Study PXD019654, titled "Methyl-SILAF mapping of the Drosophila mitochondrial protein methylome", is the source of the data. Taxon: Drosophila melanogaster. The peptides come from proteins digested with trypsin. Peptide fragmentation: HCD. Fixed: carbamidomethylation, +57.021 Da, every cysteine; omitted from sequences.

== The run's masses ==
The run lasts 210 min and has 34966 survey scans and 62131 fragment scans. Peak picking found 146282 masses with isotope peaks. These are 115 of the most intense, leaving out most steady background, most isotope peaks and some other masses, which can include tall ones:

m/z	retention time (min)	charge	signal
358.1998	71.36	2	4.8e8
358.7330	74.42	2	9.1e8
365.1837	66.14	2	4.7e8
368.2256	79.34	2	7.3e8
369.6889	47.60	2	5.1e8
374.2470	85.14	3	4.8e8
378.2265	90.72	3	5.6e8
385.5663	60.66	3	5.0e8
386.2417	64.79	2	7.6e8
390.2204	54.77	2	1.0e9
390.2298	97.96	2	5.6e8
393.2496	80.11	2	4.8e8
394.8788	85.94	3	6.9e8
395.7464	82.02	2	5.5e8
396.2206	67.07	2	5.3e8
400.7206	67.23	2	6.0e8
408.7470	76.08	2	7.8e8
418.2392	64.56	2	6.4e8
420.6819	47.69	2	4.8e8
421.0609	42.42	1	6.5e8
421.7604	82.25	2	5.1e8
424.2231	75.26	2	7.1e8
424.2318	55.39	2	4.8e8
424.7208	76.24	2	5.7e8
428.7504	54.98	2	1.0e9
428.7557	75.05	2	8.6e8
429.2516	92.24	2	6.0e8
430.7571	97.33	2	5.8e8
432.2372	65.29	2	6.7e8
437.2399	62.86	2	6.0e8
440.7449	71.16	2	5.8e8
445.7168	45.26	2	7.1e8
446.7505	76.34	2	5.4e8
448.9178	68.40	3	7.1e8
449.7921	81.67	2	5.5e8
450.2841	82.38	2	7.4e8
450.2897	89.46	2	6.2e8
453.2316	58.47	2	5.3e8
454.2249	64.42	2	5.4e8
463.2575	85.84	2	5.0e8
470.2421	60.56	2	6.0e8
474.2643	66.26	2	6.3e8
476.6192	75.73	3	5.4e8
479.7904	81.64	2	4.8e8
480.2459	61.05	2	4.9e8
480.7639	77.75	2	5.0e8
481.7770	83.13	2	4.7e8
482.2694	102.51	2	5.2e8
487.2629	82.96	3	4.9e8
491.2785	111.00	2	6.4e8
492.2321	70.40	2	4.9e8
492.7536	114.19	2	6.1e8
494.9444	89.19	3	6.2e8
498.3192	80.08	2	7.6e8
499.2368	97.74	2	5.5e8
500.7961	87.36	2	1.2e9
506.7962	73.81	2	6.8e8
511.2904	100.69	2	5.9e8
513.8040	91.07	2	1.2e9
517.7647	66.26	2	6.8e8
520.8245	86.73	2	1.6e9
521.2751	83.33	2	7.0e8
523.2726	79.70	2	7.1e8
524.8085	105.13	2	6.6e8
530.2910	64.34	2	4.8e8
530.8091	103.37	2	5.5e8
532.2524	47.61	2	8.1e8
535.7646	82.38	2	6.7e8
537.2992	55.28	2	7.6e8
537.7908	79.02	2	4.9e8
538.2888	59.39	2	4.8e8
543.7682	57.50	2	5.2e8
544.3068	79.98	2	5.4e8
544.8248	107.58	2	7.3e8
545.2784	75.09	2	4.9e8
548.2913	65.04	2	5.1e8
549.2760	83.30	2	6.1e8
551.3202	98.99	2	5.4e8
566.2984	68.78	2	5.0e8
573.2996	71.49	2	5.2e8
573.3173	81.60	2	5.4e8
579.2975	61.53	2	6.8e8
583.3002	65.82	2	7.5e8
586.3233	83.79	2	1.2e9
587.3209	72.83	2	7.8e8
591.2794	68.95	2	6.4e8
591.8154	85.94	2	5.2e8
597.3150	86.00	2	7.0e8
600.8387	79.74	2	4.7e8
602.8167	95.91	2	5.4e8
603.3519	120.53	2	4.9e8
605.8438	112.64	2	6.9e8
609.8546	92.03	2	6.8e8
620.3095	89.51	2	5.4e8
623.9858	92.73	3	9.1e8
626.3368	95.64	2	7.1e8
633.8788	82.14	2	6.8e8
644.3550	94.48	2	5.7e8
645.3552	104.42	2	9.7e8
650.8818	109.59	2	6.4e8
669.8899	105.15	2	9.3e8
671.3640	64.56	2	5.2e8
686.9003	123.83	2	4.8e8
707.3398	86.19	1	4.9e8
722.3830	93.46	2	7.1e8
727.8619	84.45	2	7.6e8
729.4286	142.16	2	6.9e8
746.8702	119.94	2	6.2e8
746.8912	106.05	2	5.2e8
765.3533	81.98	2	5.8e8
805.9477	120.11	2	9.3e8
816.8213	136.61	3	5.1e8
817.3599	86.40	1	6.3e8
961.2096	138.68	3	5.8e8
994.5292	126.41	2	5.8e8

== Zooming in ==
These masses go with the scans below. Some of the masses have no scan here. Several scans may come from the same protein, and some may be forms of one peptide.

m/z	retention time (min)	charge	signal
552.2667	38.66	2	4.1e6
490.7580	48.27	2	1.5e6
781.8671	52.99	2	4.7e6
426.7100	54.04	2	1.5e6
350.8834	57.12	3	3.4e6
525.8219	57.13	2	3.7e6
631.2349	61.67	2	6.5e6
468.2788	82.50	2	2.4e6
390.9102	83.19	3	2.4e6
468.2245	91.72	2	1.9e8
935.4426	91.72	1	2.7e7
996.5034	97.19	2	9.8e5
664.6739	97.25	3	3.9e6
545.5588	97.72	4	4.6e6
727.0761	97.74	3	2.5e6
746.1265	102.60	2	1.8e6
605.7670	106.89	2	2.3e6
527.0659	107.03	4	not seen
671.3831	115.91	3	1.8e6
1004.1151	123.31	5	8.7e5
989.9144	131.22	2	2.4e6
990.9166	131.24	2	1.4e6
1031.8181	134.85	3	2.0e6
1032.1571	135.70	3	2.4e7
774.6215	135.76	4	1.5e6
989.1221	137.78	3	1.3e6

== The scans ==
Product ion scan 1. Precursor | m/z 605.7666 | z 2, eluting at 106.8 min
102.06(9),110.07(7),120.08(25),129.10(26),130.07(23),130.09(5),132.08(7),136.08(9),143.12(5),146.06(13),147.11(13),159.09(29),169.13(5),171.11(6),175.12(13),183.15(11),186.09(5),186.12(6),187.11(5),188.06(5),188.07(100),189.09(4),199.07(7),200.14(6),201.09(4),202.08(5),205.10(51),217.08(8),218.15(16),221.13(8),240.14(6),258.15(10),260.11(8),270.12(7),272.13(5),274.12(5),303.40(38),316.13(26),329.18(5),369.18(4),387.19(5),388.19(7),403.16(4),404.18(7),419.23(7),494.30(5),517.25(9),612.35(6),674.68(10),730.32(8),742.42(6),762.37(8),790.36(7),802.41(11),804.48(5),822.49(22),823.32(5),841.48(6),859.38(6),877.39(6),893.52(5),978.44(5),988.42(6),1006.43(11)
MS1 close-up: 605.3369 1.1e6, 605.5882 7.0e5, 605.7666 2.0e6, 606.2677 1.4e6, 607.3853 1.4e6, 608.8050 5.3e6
Suggested sequence: KECVSWSEW - 0.99
Fragment annotation:
205.10: y1
159.09: imm. W
316.13: y2-H2O
1006.43: b8
258.15: b2
102.06: imm. E
517.25: b4
762.37: a6
790.36: b6
877.39: b7
859.38: b7-H2O
240.14: b2-H2O
988.42: b8-H2O
978.44: a8
403.16: y3-H2O

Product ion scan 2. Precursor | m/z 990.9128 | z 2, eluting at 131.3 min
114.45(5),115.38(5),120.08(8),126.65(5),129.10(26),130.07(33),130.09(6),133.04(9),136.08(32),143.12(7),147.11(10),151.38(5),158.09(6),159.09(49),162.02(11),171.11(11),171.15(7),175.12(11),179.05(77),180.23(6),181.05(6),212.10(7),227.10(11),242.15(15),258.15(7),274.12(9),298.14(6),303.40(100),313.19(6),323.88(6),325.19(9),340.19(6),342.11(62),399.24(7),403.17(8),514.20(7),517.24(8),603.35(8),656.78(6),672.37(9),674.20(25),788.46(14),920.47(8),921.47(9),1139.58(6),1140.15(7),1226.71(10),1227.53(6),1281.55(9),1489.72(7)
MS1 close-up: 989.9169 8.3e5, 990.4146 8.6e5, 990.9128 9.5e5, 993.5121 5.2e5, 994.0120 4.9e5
Suggested sequence: KECVSWSEWSWTAYC isolated at M+2 - 0.80
Fragment annotation:
179.05: y1
342.11: y2
159.09: imm. W
136.08: imm. Y
133.04: imm. C(cam)
403.17: int(WSE)
517.24: b4
258.15: b2
514.20: y4

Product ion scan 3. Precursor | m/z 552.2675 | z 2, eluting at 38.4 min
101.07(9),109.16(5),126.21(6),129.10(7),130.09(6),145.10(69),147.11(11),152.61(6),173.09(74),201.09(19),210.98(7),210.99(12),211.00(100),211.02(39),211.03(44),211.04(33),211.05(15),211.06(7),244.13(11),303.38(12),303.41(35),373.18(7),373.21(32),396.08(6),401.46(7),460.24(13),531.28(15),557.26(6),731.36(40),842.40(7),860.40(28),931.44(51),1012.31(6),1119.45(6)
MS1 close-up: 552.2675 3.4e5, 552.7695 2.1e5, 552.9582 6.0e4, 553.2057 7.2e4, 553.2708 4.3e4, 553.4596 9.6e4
Suggested sequence: TAAEAEASPEK - 0.99
Fragment annotation:
173.09: b2
145.10: a2
931.44: y9
731.36: y7
373.21: y3
860.40: y8
201.09: int(AE)
531.28: y5
460.24: y4
147.11: y1
244.13: b3
842.40: y8-H2O
373.18: b4
129.10: y1-H2O
130.09: y1-NH3

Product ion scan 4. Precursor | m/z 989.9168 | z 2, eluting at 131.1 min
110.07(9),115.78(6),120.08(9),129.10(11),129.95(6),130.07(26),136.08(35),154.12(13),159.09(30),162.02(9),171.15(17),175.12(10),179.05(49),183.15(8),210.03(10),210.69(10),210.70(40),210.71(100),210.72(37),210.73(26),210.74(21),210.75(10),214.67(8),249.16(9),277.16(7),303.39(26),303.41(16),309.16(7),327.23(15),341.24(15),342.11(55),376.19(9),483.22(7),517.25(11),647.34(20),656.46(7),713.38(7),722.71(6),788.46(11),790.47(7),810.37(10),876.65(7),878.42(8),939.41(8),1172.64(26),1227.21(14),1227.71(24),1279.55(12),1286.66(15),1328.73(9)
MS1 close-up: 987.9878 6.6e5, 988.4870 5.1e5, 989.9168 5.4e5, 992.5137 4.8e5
Suggested sequence: KECVSWSEWSWTAYC - 0.80
Fragment annotation:
342.11: y2
179.05: y1
136.08: imm. Y
159.09: imm. W
1279.55: b10
517.25: b4

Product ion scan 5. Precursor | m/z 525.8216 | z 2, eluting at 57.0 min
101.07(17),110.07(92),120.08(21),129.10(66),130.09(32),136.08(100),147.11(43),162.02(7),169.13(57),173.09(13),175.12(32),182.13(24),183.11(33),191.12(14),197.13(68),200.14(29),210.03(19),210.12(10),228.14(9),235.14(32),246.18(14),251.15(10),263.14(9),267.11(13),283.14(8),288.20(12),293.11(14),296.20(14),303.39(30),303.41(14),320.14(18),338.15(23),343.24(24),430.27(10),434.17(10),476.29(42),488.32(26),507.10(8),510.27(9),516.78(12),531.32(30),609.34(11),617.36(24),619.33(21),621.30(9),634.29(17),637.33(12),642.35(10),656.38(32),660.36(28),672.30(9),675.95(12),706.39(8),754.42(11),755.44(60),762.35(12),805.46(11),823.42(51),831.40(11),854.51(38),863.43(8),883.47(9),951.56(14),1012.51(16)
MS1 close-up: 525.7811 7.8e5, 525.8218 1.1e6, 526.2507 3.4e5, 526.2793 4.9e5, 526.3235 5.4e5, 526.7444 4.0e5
Suggested sequence: VPVVSHSVVK - 0.99
Fragment annotation:
110.07: imm. H
197.13: b2
129.10: y1-H2O
755.44: y7
169.13: a2
147.11: y1
476.29: y9++
854.51: y8
656.38: y6
130.09: y1-NH3
296.20: b3
951.56: y9
246.18: y2
805.46: b8
706.39: b7
Probable second peptide in the scan: QVYETSPVK/2 at m/z 525.78, with b2 228.14, y3 343.24, y4 430.27, y5 531.32, y6 660.36, y7 823.42

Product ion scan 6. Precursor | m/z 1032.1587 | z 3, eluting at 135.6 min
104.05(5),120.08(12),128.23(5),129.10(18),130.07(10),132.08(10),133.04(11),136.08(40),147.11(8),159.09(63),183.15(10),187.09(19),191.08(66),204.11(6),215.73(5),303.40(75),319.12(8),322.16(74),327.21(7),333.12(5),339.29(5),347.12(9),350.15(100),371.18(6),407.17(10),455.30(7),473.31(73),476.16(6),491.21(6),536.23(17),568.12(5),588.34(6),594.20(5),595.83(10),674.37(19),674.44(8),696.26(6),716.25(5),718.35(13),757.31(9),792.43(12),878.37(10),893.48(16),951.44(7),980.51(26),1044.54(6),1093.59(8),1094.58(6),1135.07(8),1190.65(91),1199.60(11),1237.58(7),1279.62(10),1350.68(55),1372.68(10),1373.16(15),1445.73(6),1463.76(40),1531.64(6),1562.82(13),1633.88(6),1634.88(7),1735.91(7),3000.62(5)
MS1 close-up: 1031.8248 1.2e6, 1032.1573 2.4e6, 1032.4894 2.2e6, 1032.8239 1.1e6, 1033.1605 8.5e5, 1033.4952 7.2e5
Suggested sequence: YWWCESSTSTATAVLCPLSTGFDPTKK isolated at M+1 - 0.99
Fragment annotation:
350.15: b2
1190.65: y11
322.16: a2
473.31: y4
159.09: imm. W
1350.68: y12
1463.76: y13
136.08: imm. Y
980.51: y9
129.10: y1-H2O
536.23: b3
893.48: y8
1562.82: y14
120.08: imm. F
792.43: y7
133.04: imm. C(cam)
1199.60: y23++
1279.62: y24++
595.83: y11++
347.12: int(WC)
1135.07: y22++
147.11: y1
319.12: int(WC-CO)
1093.59: y10
1634.88: y15 M+1
327.21: int(PTK)
455.30: y4-H2O
476.16: int(WCE)
371.18: int(LCP)
588.34: y5
1531.64: b13
696.26: b4
1633.88: y15
1445.73: y13-H2O

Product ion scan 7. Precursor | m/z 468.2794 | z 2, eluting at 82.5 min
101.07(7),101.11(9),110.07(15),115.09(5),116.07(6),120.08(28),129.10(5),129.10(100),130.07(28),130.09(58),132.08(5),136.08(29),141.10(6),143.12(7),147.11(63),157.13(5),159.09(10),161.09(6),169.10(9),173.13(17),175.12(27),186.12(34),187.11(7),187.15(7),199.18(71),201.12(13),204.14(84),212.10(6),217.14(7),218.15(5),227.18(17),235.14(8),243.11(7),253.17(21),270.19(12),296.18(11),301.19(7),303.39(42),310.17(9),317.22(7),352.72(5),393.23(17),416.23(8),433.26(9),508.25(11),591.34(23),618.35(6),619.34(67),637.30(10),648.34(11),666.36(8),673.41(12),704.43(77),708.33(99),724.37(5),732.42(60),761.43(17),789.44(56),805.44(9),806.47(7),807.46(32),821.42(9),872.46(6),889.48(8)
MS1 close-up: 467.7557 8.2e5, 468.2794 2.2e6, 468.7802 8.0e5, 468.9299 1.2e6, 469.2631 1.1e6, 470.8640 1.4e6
Suggested sequence: IRYWLGK - 0.99
Fragment annotation:
129.10: y1-H2O
204.14: y2
704.43: a5
619.34: b4
147.11: y1
732.42: b5
130.09: y1-NH3
789.44: b6
186.12: y2-H2O
136.08: imm. Y
591.34: a4
253.17: b2-NH3
270.19: b2
159.09: imm. W
433.26: b3
310.17: b4++
805.44: y6-NH3
101.11: imm. K
666.36: y5
416.23: b3-NH3
187.11: y2-NH3
317.22: y3

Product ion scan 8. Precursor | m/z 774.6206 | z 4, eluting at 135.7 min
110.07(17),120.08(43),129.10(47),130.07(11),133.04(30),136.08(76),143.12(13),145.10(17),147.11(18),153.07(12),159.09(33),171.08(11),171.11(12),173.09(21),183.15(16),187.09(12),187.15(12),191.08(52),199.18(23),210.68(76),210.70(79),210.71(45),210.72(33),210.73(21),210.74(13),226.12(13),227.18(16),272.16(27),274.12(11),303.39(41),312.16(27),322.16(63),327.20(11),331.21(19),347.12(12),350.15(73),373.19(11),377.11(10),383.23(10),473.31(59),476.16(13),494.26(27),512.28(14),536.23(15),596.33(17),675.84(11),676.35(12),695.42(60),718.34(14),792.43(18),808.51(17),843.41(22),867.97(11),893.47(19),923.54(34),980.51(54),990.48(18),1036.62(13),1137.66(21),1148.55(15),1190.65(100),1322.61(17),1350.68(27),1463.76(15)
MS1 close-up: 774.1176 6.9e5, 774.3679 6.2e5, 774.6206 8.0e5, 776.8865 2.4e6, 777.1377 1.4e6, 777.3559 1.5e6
Suggested sequence: YWWCESSTSTATAVLCPLSTGFDPTKK isolated at M+2 - 0.90
Fragment annotation:
1190.65: y11
136.08: imm. Y
350.15: b2
322.16: a2
473.31: y4
980.51: y9
129.10: y1-H2O
120.08: imm. F
159.09: imm. W
133.04: imm. C(cam)
1350.68: y12
272.16: int(TAV)
893.47: y8
792.43: y7
147.11: y1
1463.76: y13
536.23: b3
476.16: int(WCE)
676.35: y12++ M+1
373.19: int(VLC)
675.84: y12++
327.20: int(PTK)
867.97: y16++
377.11: int(CES)

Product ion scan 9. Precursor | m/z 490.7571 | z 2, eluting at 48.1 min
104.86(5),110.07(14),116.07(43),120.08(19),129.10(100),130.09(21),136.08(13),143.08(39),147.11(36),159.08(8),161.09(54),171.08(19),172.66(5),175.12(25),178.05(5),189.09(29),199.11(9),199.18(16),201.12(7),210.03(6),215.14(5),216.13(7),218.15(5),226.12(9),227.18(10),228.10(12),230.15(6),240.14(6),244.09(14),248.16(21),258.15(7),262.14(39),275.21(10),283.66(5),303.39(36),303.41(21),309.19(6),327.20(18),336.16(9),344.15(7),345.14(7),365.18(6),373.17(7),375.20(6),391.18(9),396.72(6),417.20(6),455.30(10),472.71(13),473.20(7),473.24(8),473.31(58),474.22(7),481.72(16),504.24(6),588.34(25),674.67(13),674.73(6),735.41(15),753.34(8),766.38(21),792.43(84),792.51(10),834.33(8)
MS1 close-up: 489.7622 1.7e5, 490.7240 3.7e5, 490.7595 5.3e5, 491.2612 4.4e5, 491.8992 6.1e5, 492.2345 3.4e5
Suggested sequence: STGFDPTKK - 0.99
Fragment annotation:
129.10: y1-H2O
792.43: y7
473.31: y4
161.09: a2
147.11: y1
189.09: b2
588.34: y5
130.09: y1-NH3
171.08: b2-H2O
120.08: imm. F
327.20: int(PTK)
735.41: y6
228.10: b3-H2O
275.21: y2
455.30: y4-H2O
396.72: y7++
309.19: int(PTK-H2O)

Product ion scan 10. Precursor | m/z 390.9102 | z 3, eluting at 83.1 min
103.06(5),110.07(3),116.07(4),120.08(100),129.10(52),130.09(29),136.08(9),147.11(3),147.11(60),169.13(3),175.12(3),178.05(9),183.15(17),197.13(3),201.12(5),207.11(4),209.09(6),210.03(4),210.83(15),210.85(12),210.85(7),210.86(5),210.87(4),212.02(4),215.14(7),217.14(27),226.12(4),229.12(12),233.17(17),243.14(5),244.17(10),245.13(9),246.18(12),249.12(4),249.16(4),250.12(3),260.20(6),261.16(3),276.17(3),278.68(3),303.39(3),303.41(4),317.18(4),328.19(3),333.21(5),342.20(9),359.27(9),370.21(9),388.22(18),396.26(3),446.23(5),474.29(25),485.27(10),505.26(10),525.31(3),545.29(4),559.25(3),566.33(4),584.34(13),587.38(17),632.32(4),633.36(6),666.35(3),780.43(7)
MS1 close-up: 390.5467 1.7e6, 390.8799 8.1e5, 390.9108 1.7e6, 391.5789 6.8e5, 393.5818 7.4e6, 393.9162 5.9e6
Suggested sequence: STKAPVIDLVK - 0.99
Fragment annotation:
147.11: y1
129.10: y1-H2O
130.09: y1-NH3
474.29: y4
388.22: b4
587.38: y5
584.34: b6
246.18: y2
485.27: b5
359.27: y3
370.21: b4-H2O
342.20: int(IDL)
317.18: b3
566.33: b6-H2O
396.26: int(KAPV)
328.19: int(VID)
Probable second peptide in the scan: FLEFKGDSVK/3 at m/z 390.55, with b2 261.16, y3 333.21, y5 505.26, y6 633.36, y7 780.43

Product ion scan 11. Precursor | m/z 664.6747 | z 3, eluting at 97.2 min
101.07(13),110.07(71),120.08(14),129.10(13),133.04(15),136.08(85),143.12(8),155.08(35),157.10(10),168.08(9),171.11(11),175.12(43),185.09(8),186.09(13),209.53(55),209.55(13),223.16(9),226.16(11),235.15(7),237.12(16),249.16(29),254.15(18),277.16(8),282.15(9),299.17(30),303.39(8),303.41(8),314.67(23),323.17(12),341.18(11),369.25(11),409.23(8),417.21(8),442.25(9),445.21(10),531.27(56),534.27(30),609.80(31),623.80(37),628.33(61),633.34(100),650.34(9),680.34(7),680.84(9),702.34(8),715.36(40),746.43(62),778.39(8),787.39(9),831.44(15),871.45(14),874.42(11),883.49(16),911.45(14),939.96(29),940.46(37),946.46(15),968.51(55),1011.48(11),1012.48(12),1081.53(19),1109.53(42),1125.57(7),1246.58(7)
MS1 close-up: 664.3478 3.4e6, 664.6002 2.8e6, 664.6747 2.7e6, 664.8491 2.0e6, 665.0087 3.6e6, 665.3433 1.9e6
Suggested sequence: LGCTNRPFYHIVVMER - 0.99
Fragment annotation:
633.34: y5
136.08: imm. Y
110.07: imm. H
746.43: y6
175.12: y1
1109.53: b9
623.80: b10++
940.46: y15++ M+1
534.27: y4
939.96: y15++
1081.53: a9
883.49: y7
133.04: imm. C(cam)
831.44: y13++
946.46: b8
120.08: imm. F
911.45: y14++
171.11: b2
442.25: y7++
680.84: b11++ M+1
143.12: a2
702.34: b6
680.34: b11++
1246.58: b10

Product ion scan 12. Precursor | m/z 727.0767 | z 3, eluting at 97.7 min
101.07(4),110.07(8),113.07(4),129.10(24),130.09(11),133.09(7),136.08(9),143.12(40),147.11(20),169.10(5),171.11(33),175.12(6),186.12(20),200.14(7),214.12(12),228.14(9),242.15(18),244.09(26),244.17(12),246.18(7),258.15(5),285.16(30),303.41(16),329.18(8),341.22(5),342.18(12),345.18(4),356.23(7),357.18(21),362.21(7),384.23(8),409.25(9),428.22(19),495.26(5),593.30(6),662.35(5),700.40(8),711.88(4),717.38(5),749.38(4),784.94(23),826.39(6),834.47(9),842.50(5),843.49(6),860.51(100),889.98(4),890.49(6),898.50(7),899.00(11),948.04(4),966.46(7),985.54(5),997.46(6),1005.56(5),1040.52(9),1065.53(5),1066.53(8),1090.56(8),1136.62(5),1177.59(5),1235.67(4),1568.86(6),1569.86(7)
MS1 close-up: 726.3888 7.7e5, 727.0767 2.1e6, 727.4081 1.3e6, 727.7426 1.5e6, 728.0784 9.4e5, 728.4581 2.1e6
Suggested sequence: AVNVQVPVHVDRPYPVYVK - 0.99
Fragment annotation:
143.12: a2
171.11: b2
285.16: b3
129.10: y1-H2O
784.94: y13++
147.11: y1
342.18: int(NVQ)
899.00: y15++ M+1
130.09: y1-NH3
136.08: imm. Y
834.47: y14++
409.25: y3
110.07: imm. H
384.23: b4
898.50: y15++
246.18: y2
356.23: a4
1569.86: y13 M+1
890.49: y15-NH3++ M+1
1568.86: y13
495.26: b5-NH3
1136.62: y9
889.98: y15-NH3++
948.04: y16++
101.07: imm. Q
1235.67: y10

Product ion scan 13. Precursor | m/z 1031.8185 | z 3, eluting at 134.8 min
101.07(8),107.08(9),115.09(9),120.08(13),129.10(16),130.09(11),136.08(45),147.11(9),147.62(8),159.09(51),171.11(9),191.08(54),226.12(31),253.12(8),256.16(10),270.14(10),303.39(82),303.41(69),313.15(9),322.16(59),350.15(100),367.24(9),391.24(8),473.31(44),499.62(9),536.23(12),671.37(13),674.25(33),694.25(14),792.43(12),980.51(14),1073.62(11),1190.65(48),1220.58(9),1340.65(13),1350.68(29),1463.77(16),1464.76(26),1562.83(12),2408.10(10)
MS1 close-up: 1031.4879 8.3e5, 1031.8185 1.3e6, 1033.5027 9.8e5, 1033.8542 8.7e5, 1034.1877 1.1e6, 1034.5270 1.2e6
Against scan 9, this peptide measures about 2112.93 Da heavier. The peaks in common include scan 9's y1, y4 and y7.
Suggested sequence: YWWCESSTSTATAVLCPLSTGFDPTKK - 0.90
Fragment annotation:
350.15: b2
322.16: a2
159.09: imm. W
1190.65: y11
136.08: imm. Y
473.31: y4
1350.68: y12
1464.76: y13 M+1
129.10: y1-H2O
1463.77: y13
980.51: y9
120.08: imm. F
1562.83: y14
792.43: y7
536.23: b3
130.09: y1-NH3
171.11: int(AV)
147.11: y1

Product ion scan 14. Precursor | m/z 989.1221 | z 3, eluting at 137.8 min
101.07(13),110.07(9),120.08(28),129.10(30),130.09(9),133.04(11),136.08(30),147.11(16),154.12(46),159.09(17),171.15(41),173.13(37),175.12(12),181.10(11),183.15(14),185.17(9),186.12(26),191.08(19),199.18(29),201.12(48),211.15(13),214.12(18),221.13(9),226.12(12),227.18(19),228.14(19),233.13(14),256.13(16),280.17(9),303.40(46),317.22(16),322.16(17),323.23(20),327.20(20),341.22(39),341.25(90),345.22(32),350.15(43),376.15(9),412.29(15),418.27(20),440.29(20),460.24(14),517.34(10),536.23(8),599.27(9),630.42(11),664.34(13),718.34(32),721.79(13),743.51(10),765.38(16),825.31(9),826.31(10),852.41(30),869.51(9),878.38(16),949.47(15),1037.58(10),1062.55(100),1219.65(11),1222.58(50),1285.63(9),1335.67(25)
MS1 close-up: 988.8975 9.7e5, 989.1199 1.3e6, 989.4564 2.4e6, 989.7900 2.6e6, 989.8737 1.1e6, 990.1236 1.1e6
Against scan 13, this peptide measures about 128.09 Da lighter. Recurring here: scan 13's b2, b3 and y1. Shifted by that mass: that scan's y4 to 345.22 (y3 here), y7 to 664.34 (y6 here), y9 to 852.41 (y8 here), y11 to 1062.55 (y10 here), y12 to 1222.58 (y11 here).
Suggested sequence: YWWCESSTSTATAVLCPLSTGFDPTK - 0.90
Fragment annotation:
1062.55: y10
1222.58: y11
350.15: b2
345.22: y3
136.08: imm. Y
852.41: y8
129.10: y1-H2O
120.08: imm. F
1335.67: y12
327.20: y3-H2O
159.09: imm. W
322.16: a2
147.11: y1
765.38: y7
460.24: y4
664.34: y6
133.04: imm. C(cam)
826.31: b5 M+1
825.31: b5
130.09: y1-NH3
536.23: b3

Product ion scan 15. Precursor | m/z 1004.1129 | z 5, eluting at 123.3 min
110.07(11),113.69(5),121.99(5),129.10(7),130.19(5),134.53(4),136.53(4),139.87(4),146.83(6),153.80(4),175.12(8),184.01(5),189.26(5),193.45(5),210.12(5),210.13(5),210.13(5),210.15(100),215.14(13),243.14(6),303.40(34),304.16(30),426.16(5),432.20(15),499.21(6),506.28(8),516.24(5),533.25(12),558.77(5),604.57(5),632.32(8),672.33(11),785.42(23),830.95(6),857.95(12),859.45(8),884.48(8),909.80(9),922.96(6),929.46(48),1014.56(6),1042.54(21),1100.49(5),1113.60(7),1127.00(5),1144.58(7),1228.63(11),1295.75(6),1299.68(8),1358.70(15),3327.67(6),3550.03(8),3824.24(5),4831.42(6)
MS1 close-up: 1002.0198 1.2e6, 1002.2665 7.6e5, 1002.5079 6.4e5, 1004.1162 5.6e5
Suggested sequence: unidentified

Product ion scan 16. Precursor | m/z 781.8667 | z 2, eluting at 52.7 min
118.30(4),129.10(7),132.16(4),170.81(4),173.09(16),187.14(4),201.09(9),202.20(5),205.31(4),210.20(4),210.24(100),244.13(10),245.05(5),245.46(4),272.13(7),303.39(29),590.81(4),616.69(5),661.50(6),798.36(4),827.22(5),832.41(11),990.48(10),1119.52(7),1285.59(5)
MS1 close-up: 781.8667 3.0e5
Against scan 3, the neutral mass is about 459.20 Da heavier. The peaks in common include that scan's b2 and b3. Moved by the same mass: that scan's y3 to 832.41 (y8 here), y5 to 990.48 (y10 here).
Suggested sequence: TAAEAEASPEKAESTA - 0.90
Fragment annotation:
173.09: b2
832.41: y8
244.13: b3
990.48: y10
272.13: int(AAE)
1119.52: y11
1285.59: b13

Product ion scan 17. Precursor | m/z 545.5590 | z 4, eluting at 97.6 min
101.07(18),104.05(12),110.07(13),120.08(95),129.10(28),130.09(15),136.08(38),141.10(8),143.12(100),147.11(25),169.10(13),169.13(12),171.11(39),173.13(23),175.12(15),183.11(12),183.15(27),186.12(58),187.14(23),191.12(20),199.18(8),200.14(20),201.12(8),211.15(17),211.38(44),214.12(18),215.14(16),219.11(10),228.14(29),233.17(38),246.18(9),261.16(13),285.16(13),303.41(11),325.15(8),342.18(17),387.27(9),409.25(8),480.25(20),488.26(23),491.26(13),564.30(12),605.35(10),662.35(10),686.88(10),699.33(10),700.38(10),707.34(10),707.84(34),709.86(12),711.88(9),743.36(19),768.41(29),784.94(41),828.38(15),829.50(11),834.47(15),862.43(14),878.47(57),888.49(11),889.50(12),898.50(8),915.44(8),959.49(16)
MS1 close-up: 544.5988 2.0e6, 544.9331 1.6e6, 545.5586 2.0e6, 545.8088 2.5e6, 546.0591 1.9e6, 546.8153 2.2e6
The same neutral mass as scan 12, at another charge and at about the same time. The peaks in common include that scan's b2, b3, y1, y2, y3, y13++, y14++ and y15++.
Suggested sequence: AVNVQVPVHVDRPYPVYVK - 0.99
Fragment annotation:
143.12: a2
784.94: y13++
171.11: b2
136.08: imm. Y
129.10: y1-H2O
147.11: y1
101.07: imm. Q
342.18: int(NVQ)
130.09: y1-NH3
834.47: y14++
285.16: b3
110.07: imm. H
889.50: y15-H2O++
686.88: y11++
246.18: y2
898.50: y15++
409.25: y3

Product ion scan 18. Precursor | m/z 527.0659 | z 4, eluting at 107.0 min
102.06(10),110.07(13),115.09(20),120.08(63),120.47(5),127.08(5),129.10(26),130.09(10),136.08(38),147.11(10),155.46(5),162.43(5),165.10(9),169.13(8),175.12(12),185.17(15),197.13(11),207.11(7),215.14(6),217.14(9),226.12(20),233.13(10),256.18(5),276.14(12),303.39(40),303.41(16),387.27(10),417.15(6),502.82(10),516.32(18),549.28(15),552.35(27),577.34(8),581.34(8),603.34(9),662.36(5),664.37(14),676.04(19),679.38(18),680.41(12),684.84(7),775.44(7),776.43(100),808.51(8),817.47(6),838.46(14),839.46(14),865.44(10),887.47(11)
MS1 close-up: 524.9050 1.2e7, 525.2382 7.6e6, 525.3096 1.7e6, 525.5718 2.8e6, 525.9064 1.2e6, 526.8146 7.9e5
Suggested sequence: RVPVEVKVPVPQPYEVIR isolated at M+1 - 0.99
Fragment annotation:
776.43: y6
136.08: imm. Y
552.35: b10++
679.38: y5
516.32: y4
175.12: y1
680.41: b6
887.47: y7-NH3
387.27: y3
502.82: b9++
102.06: imm. E
808.51: b7
581.34: b5
256.18: b2
662.36: y5-NH3

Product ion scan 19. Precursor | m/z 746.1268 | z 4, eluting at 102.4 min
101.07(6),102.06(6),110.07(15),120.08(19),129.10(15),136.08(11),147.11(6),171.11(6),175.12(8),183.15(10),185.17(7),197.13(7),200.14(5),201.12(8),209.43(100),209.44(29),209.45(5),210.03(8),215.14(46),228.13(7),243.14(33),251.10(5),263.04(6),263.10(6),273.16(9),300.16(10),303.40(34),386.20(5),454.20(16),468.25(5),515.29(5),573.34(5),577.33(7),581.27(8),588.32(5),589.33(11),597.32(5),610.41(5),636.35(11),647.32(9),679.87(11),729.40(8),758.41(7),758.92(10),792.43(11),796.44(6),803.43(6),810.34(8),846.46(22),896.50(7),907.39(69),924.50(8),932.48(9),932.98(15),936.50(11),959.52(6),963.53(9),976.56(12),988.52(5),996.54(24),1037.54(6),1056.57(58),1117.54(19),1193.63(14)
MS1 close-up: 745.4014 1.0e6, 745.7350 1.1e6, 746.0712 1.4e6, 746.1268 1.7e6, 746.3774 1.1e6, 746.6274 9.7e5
Suggested sequence: RKNQHQPVIEQVGSFDPLPNDYNER isolated at M+1 - 0.90
Fragment annotation:
907.39: y7
1117.54: y9
120.08: imm. F
454.20: y7++
932.98: b16++ M+1
110.07: imm. H
792.43: b6
679.87: b11++
136.08: imm. Y
932.48: b16++
175.12: y1
729.40: b12++
581.27: y4
810.34: y6
102.06: imm. E
101.07: imm. Q
1037.54: b18++

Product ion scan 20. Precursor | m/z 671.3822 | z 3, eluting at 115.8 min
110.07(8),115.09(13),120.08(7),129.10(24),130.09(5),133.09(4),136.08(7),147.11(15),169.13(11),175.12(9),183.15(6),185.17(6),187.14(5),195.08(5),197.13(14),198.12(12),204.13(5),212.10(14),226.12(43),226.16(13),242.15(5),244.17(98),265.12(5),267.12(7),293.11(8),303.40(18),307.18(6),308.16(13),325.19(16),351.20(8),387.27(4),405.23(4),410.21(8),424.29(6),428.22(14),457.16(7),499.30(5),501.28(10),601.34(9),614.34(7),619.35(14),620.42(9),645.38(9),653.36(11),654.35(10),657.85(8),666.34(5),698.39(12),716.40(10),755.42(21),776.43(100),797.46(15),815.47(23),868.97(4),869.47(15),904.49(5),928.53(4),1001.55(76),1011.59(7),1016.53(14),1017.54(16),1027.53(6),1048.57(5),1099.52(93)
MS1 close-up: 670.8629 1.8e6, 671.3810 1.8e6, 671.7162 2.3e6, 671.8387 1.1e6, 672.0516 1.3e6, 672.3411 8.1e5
Suggested sequence: EYVKVPVPVPQPYEVIR - 0.99
Fragment annotation:
776.43: y6
1001.55: y8
815.47: b7
797.46: b7-H2O
619.35: b5
698.39: b6-H2O
501.28: y8++
716.40: b6
601.34: b5-H2O
175.12: y1
293.11: b2
1011.59: b9
136.08: imm. Y
424.29: int(VKVP)
904.49: y7
265.12: a2
387.27: y3
Probable second peptide in the scan: NPLFNPGHIFGK/2 at m/z 670.87, with y1 147.11, y2 204.13, b2 212.10, b3 325.19, y3 351.20, y7 755.42, y8 869.47, y9 1016.53

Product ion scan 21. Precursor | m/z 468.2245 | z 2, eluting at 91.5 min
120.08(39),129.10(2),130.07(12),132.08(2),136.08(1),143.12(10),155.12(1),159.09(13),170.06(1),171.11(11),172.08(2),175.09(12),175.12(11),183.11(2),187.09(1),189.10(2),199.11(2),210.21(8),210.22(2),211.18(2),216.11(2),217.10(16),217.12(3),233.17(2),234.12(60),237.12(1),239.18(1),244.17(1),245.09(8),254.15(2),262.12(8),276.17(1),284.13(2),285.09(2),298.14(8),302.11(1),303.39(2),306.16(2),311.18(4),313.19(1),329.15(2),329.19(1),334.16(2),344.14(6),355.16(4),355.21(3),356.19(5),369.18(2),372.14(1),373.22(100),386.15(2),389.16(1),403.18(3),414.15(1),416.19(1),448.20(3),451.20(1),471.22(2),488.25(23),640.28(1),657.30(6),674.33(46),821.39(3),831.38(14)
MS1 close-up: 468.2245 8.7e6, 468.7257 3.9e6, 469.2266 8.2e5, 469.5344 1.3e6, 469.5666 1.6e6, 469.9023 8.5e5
Suggested sequence: NFWDPTR - 0.99
Fragment annotation:
373.22: y3
234.12: a2
674.33: y5
120.08: imm. F
488.25: y4
159.09: imm. W
171.11: int(PT-CO)
175.12: y1
245.09: b2-NH3
262.12: b2
657.30: y5-NH3
356.19: y3-NH3
355.21: y3-H2O
448.20: b3
821.39: y6
306.16: int(FW-CO)
329.15: y5-NH3++
471.22: y4-NH3
199.11: int(PT)
334.16: int(FW)
276.17: y2
302.11: int(WD)

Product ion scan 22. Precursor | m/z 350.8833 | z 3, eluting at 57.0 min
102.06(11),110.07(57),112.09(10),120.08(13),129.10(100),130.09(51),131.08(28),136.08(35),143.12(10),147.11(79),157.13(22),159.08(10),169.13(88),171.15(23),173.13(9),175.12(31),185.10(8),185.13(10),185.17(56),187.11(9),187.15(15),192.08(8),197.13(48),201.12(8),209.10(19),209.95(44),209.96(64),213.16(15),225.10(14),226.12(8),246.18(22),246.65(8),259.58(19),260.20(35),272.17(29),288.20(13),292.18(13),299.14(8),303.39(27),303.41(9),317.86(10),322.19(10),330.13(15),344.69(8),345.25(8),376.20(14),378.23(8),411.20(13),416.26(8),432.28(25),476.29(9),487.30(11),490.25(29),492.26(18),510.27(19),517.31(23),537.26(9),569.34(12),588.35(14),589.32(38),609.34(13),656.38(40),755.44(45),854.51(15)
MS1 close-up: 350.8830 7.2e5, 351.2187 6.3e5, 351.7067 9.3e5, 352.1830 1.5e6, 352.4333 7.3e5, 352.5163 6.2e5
Same neutral mass as scan 5, at another charge and at about the same time. The peaks in common include that scan's b2, y1, y2, y6, y7, y8 and y9++.
Suggested sequence: VPVVSHSVVK - 0.99
Fragment annotation:
129.10: y1-H2O
169.13: a2
147.11: y1
110.07: imm. H
130.09: y1-NH3
197.13: b2
755.44: y7
656.38: y6
432.28: y4
246.18: y2
854.51: y8
411.20: int(VSHS)
569.34: y5
317.86: y9+++
173.13: y3++
476.29: y9++
378.23: y7++
345.25: y3
344.69: b7-H2O++

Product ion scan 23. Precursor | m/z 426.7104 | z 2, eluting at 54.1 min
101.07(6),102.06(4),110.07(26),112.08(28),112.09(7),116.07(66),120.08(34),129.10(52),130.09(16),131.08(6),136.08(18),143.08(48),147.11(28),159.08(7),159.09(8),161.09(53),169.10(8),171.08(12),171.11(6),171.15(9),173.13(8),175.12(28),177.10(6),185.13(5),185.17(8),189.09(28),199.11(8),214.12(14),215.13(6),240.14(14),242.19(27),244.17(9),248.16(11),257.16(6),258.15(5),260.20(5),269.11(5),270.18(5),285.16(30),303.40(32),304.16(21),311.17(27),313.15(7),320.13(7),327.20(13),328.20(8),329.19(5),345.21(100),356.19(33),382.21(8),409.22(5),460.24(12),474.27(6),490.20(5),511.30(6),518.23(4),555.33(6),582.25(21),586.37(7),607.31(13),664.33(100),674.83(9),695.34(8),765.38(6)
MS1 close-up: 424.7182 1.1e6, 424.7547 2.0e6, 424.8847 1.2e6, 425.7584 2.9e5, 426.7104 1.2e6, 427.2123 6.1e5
Compared with scan 9, the neutral mass is about 128.09 Da lighter. Shared peaks include scan 9's b2 and y1. Moved by the same mass: that scan's y4 to 345.21 (y3 here), y5 to 460.24 (y4 here), y6 to 607.31 (y5 here), y7 to 664.33 (y6 here).
Suggested sequence: STGFDPTK - 0.99
Fragment annotation:
345.21: y3
664.33: y6
161.09: a2
129.10: y1-H2O
120.08: imm. F
189.09: b2
147.11: y1
304.16: y5++
130.09: y1-NH3
327.20: y3-H2O
607.31: y5
171.08: b2-H2O
460.24: y4
248.16: y2
320.13: int(GFD)
765.38: y7
490.20: b5-H2O

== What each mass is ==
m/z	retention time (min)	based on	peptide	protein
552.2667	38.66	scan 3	TAAEAEASPEK	mRpS16
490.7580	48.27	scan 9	STGFDPTKK	Peritrophin-15a-RA
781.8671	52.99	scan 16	TAAEAEASPEKAESTA	mRpS16
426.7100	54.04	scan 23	STGFDPTK	Peritrophin-15a-RA
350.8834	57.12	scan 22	VPVVSHSVVK	Vajk3
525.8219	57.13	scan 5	VPVVSHSVVK	Vajk3
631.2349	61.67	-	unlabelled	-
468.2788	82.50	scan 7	IRYWLGK	mRpS16
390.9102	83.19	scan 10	STKAPVIDLVK	RpL27A
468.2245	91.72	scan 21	NFWDPTR	Peritrophin-15a-RA
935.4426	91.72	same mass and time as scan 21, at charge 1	NFWDPTR	Peritrophin-15a-RA
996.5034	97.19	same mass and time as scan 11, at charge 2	LGCTNRPFYHIVVMER	mRpS16
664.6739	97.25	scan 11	LGCTNRPFYHIVVMER	mRpS16
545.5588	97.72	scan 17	AVNVQVPVHVDRPYPVYVK	Vajk3
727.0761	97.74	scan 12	AVNVQVPVHVDRPYPVYVK	Vajk3
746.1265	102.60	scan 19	RKNQHQPVIEQVGSFDPLPNDYNER isolated at M+1	mRpS16
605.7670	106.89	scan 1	KECVSWSEW	Peritrophin-15a-RA
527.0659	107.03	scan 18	RVPVEVKVPVPQPYEVIR isolated at M+1	Vajk3
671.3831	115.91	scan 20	EYVKVPVPVPQPYEVIR	Vajk3
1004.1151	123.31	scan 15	unlabelled	-
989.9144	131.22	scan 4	KECVSWSEWSWTAYC (uncertain)	Peritrophin-15a-RA, if the peptide is right
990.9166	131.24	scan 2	KECVSWSEWSWTAYC isolated at M+2 (uncertain)	Peritrophin-15a-RA, if the peptide is right
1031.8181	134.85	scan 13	YWWCESSTSTATAVLCPLSTGFDPTKK	Peritrophin-15a-RA
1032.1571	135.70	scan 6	YWWCESSTSTATAVLCPLSTGFDPTKK isolated at M+1	Peritrophin-15a-RA
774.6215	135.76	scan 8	YWWCESSTSTATAVLCPLSTGFDPTKK isolated at M+2	Peritrophin-15a-RA
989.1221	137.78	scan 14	YWWCESSTSTATAVLCPLSTGFDPTK	Peritrophin-15a-RA

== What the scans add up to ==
- Scans 1, 6, 8, 9, 13, 14, 21 and 23: 6 peptides of FI15224p1 (Peritrophin-15a-RA, G2J5Y0). These scans cover residues 49-90 of its 96 residues. Scans 2 and 4 may belong here too.
- Scans 3, 7, 11, 16 and 19: 5 peptides of Small ribosomal subunit protein bS16m (mRpS16, Q9V6Y3). These scans cover residues 25-65, 74-80 and 114-129 of its 129 residues.
- Scans 5, 12, 17, 18, 20 and 22: 4 peptides of HL02234p (Vajk3, Q9V3Z9). These scans cover residues 141-158, 166-182 and 219-247 of its 277 residues.